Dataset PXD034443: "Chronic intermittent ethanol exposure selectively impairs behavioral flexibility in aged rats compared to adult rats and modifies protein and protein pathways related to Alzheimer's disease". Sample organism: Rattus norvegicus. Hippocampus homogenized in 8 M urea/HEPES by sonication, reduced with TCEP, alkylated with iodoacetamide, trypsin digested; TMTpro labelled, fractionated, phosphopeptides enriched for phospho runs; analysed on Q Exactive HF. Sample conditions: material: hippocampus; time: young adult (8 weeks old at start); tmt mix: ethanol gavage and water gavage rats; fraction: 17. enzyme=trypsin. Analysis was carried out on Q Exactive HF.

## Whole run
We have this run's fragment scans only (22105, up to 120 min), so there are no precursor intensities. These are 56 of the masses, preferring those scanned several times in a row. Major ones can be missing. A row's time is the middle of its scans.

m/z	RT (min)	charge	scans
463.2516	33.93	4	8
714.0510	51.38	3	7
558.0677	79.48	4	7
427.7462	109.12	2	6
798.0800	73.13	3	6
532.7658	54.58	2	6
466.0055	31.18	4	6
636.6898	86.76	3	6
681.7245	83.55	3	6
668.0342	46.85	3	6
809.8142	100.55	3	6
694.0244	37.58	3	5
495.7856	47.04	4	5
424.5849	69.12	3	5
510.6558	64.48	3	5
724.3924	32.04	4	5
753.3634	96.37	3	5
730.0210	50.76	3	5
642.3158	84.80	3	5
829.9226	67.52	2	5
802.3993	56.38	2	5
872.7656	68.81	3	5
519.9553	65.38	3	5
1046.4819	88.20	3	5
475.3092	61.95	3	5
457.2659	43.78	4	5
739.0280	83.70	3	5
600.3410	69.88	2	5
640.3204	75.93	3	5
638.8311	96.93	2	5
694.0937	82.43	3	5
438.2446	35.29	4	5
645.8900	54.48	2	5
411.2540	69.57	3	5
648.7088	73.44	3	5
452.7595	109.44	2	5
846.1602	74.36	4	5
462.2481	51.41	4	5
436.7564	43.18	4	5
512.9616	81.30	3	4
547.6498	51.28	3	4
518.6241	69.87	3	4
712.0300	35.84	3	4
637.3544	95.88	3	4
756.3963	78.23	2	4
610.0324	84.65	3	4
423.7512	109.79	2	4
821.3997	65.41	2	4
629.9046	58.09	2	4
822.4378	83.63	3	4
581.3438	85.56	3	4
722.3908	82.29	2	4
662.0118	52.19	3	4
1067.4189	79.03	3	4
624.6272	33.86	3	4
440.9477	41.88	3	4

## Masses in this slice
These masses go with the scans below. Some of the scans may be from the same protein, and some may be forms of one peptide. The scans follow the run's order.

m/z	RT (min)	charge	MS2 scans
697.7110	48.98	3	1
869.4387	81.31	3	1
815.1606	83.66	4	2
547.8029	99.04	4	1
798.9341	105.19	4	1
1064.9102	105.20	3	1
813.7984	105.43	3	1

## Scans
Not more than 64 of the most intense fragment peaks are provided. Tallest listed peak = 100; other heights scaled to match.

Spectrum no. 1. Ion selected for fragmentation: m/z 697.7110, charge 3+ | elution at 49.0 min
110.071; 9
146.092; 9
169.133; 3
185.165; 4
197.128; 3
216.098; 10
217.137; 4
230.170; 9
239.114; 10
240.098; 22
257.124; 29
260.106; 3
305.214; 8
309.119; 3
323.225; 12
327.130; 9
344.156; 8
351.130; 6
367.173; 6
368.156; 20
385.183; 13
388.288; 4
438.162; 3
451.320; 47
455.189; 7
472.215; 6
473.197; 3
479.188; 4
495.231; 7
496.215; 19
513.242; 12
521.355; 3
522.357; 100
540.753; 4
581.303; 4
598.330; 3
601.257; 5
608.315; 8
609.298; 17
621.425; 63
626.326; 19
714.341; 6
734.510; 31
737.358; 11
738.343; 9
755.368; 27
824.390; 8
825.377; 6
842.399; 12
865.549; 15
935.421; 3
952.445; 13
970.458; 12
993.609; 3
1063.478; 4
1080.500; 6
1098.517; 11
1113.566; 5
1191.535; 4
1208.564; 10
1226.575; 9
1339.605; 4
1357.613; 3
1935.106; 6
Peptide call: QQQQIESQQQMLVAK[TMTpro] - very high
Protein: Protein phosphatase 1, regulatory subunit 13B (Ppp1r13b, A0ABK0LM46)
What each peak is: y1 = 451.320; y2 = 522.357; y3 = 621.425; y4 = 734.510; y5 = 865.549; y6 = 993.609; b2 = 257.124; b3 = 385.183; b4 = 513.242; b5 = 626.326; b6 = 755.368; b7 = 842.399; b8 = 970.458; b9 = 1098.517; b10 = 1226.575; b11 = 1357.613; b2-H2O = 239.114; b2-NH3 = 240.098; b3-H2O = 367.173; b3-NH3 = 368.156; b4-H2O = 495.231; b4-NH3 = 496.215; b5-H2O = 608.315; b5-NH3 = 609.298; b6-H2O = 737.358; b6-NH3 = 738.343; b7-H2O = 824.390; b7-NH3 = 825.377; b8-H2O = 952.445; b9-H2O = 1080.500; b10-H2O = 1208.564; b11-H2O = 1339.605; a5 = 598.330; internal-SQ = 216.098; internal-QM = 260.106; internal-SQQ = 344.156; internal-SQQQ = 472.215; internal-ESQQ = 473.197; tag ion = 305.214

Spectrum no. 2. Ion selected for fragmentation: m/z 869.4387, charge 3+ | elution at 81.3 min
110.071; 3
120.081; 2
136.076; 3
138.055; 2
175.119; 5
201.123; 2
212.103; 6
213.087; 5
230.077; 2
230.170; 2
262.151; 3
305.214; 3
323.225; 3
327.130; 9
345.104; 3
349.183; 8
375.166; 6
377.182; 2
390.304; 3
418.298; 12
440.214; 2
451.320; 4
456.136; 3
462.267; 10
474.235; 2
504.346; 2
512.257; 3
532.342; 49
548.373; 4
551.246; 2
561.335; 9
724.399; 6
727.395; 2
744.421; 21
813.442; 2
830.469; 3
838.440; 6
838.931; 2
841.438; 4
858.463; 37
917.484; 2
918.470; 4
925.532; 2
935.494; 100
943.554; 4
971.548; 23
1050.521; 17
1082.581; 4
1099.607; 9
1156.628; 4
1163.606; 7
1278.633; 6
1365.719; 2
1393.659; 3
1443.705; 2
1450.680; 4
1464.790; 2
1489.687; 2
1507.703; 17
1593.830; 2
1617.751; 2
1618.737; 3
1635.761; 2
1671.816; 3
Peptide call: [TMTpro]-LNPDNLQGGDDLDPNYVLSSR - very high
Protein: Creatine kinase B-type (Ckb, P07335)
What each peak is: y1 = 175.119; y2 = 262.151; y3 = 349.183; y4 = 462.267; y5 = 561.335; y6 = 724.399; y7 = 838.440; y8 = 935.494; y9 = 1050.521; y10 = 1163.606; y11 = 1278.633; y12 = 1393.659; y13 = 1450.680; y14 = 1507.703; y15 = 1635.761; b1 = 418.298; b2 = 532.342; b4 = 744.421; b5 = 858.463; b6 = 971.548; b7 = 1099.607; b8 = 1156.628; b11 = 1443.705; b13 = 1671.816; y8-H2O = 917.484; y8-NH3 = 918.470; y14-H2O = 1489.687; y15-H2O = 1617.751; y15-NH3 = 1618.737; b4-NH3 = 727.395; b5-NH3 = 841.438; b7-NH3 = 1082.581; a1 = 390.304; a2 = 504.346; a5 = 830.469; a6 = 943.554; internal-LS = 201.123; internal-NP = 212.103; internal-PD = 213.087; internal-DN = 230.077; internal-NPD = 327.130; internal-GGDD = 345.104; internal-PNY = 375.166; internal-NYV = 377.182; internal-PDNL = 440.214; internal-PNYV = 474.235; Imm-Y = 136.076; tag ion = 305.214

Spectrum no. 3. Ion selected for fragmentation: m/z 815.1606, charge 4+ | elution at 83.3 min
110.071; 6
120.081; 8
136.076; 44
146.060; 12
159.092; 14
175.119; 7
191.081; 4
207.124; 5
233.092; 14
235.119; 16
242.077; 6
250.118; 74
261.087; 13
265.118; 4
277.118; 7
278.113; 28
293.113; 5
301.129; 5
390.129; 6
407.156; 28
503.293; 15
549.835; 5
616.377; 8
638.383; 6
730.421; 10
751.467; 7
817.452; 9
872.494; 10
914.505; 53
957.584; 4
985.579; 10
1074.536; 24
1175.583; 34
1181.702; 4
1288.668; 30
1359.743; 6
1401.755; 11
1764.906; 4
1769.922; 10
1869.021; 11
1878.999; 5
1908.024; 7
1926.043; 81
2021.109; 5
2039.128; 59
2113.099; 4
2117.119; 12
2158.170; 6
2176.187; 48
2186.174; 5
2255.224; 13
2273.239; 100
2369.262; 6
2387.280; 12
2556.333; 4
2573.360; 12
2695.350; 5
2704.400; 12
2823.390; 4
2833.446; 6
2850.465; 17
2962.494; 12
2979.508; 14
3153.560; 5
Peptide call: [TMTpro]-NYEFMWNPHLGYILTC[Carbamidomethyl]PSNLGTGLR - high
Protein: Creatine kinase B-type (Ckb, P07335)
What each peak is: y1 = 175.119; y5 = 503.293; y6 = 616.377; y7 = 730.421; y8 = 817.452; y9 = 914.505; y10 = 1074.536; y11 = 1175.583; y12 = 1288.668; y13 = 1401.755; Imm-H = 110.071; Imm-F = 120.081; Imm-Y = 136.076; Imm-W = 159.092

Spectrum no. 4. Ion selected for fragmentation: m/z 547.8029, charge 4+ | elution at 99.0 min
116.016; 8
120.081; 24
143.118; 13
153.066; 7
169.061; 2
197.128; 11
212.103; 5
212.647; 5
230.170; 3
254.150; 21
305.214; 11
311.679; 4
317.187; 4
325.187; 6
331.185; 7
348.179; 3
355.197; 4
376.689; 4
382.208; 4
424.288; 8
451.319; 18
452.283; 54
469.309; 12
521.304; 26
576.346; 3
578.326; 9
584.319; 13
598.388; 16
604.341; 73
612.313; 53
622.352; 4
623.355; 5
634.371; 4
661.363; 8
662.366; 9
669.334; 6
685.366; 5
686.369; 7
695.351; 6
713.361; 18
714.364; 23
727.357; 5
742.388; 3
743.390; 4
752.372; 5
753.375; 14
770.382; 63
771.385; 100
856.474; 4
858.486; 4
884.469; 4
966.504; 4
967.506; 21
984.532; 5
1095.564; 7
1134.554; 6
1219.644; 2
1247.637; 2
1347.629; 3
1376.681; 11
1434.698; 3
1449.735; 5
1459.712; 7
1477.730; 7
Peptide call: unknown

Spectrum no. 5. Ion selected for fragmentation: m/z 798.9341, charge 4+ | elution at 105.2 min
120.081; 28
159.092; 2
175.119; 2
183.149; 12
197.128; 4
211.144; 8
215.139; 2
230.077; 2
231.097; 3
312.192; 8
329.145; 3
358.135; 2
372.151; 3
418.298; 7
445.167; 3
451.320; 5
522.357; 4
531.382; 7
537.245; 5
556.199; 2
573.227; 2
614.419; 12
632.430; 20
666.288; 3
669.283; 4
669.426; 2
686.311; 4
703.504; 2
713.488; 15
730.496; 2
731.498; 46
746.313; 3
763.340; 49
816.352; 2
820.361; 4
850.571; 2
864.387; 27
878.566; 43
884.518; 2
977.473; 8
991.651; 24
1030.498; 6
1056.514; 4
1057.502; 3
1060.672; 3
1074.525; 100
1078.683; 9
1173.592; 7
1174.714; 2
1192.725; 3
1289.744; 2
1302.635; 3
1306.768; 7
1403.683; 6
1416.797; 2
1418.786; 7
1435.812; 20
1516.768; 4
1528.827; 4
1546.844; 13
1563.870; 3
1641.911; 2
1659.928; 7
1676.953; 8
Peptide call: [TMTpro]-ILTVFLSNNEQILTEVPITPETTC[Carbamidomethyl]R - very high
Protein: Protein phosphatase 1, regulatory subunit 13B (Ppp1r13b, A0ABK0LM46)
What each peak is: y1 = 175.119; y4 = 537.245; y5 = 666.288; y6 = 763.340; y7 = 864.387; y8 = 977.473; y9 = 1074.525; y10 = 1173.592; y11 = 1302.635; y12 = 1403.683; y13 = 1516.768; b1 = 418.298; b2 = 531.382; b3 = 632.430; b4 = 731.498; b5 = 878.566; b6 = 991.651; b7 = 1078.683; b8 = 1192.725; b9 = 1306.768; b10 = 1435.812; b11 = 1563.870; b12 = 1676.953; y6-NH3 = 746.313; y9-H2O = 1056.514; y9-NH3 = 1057.502; b3-H2O = 614.419; b4-H2O = 713.488; b7-H2O = 1060.672; b8-H2O = 1174.714; b9-NH3 = 1289.744; b10-NH3 = 1418.786; b11-NH3 = 1546.844; b12-NH3 = 1659.928; a4 = 703.504; a5 = 850.571; internal-PI-CO = 183.149; internal-VP = 197.128; internal-PI = 211.144; internal-LT = 215.139; internal-TE = 231.097; internal-PIT = 312.192; internal-NNE = 358.135; internal-NEQ = 372.151; internal-SNNE = 445.167; Imm-F = 120.081

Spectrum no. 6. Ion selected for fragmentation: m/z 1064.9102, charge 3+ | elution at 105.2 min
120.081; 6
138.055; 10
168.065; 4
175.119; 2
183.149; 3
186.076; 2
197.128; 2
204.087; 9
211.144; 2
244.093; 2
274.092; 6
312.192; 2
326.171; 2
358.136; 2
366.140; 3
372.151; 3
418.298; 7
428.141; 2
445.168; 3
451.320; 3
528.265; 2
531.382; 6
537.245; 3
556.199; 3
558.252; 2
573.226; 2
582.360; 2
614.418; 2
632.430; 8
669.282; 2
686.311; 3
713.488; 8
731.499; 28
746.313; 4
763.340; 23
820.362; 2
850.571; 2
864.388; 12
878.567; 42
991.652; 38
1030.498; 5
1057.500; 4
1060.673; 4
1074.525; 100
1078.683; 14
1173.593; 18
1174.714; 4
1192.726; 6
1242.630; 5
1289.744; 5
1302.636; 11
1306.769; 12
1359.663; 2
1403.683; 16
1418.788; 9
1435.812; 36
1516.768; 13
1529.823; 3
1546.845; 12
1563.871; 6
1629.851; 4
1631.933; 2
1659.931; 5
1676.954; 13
Same neutral mass as scan 5, at another charge and at about the same time. The peaks in common include scan 5's y4, y6, y7, y9, y10, y11, y12 and y13.
Peptide call: [TMTpro]-ILTVFLSNNEQILTEVPITPETTC[Carbamidomethyl]R - very high
Protein: Protein phosphatase 1, regulatory subunit 13B (Ppp1r13b, A0ABK0LM46)
What each peak is: y1 = 175.119; y4 = 537.245; y6 = 763.340; y7 = 864.388; y9 = 1074.525; y10 = 1173.593; y11 = 1302.636; y12 = 1403.683; y13 = 1516.768; y14 = 1629.851; b1 = 418.298; b2 = 531.382; b3 = 632.430; b4 = 731.499; b5 = 878.567; b6 = 991.652; b7 = 1078.683; b8 = 1192.726; b9 = 1306.769; b10 = 1435.812; b11 = 1563.871; b12 = 1676.954; y6-NH3 = 746.313; y9-NH3 = 1057.500; b3-H2O = 614.418; b4-H2O = 713.488; b7-H2O = 1060.673; b8-H2O = 1174.714; b9-NH3 = 1289.744; b10-NH3 = 1418.788; b11-NH3 = 1546.845; b12-NH3 = 1659.931; a5 = 850.571; internal-PI-CO = 183.149; internal-VP = 197.128; internal-PI = 211.144; internal-NE = 244.093; internal-PIT = 312.192; internal-EVP = 326.171; internal-NNE = 358.136; internal-NEQ = 372.151; internal-SNNE = 445.168; Imm-F = 120.081

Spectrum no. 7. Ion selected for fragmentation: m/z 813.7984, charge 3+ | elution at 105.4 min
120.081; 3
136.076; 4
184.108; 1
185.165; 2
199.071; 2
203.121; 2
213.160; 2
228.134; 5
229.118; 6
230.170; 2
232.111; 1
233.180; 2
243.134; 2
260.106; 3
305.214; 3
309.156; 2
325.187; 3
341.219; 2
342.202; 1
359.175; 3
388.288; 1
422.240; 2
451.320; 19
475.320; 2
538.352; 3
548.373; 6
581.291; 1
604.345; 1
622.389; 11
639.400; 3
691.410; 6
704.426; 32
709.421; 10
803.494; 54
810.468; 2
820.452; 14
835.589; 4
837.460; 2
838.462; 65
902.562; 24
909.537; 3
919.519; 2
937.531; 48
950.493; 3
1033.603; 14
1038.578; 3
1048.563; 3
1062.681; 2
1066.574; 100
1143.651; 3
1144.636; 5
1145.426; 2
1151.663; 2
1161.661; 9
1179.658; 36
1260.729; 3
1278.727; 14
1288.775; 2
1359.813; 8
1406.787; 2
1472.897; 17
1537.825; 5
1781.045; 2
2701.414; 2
Peptide call: [TMTpro]-LGFSEVELVQMVVD[Dehydrated]GVK[TMTpro] - high
Protein: Creatine kinase B-type (Ckb, P07335)
What each peak is: y1 = 451.320; y4 = 704.426; y5 = 803.494; y6 = 902.562; y7 = 1033.603; y8 = 1161.661; y9 = 1260.729; b2 = 475.320; b3 = 622.389; b4 = 709.421; b5 = 838.462; b6 = 937.531; b7 = 1066.574; b8 = 1179.658; b9 = 1278.727; b10 = 1406.787; b11 = 1537.825; y8-H2O = 1143.651; y8-NH3 = 1144.636; b4-H2O = 691.410; b5-H2O = 820.452; b6-H2O = 919.519; b7-H2O = 1048.563; a5 = 810.468; a6 = 909.537; a7 = 1038.578; a8 = 1151.663; internal-LV-CO = 185.165; internal-LV = 213.160; internal-VQ = 228.134; internal-EV = 229.118; internal-QM-CO = 232.111; internal-EL = 243.134; internal-QM = 260.106; internal-LVQ = 341.219; internal-VEL = 342.202; internal-VQM = 359.175; Imm-F = 120.081; tag ion = 305.214

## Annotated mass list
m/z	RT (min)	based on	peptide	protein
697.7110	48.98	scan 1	QQQQIESQQQMLVAK[TMTpro]	Ppp1r13b
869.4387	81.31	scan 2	[TMTpro]-LNPDNLQGGDDLDPNYVLSSR	Ckb
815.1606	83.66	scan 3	[TMTpro]-NYEFMWNPHLGYILTC[Carbamidomethyl]PSNLGTGLR	Ckb
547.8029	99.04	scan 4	unassigned	-
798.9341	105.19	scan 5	[TMTpro]-ILTVFLSNNEQILTEVPITPETTC[Carbamidomethyl]R	Ppp1r13b
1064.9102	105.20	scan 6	[TMTpro]-ILTVFLSNNEQILTEVPITPETTC[Carbamidomethyl]R	Ppp1r13b
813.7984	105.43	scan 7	[TMTpro]-LGFSEVELVQMVVD[Dehydrated]GVK[TMTpro]	Ckb

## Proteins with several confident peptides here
- Scans 1, 5 and 6: 2 peptides of Protein phosphatase 1, regulatory subunit 13B (Ppp1r13b, A0ABK0LM46). These scans cover residues 102-126 and 235-249 of its 1185 residues.
- Scans 2, 3 and 7: 3 peptides of Creatine kinase B-type (Ckb, P07335). These scans cover residues 110-130, 268-292 and 342-358 of its 381 residues.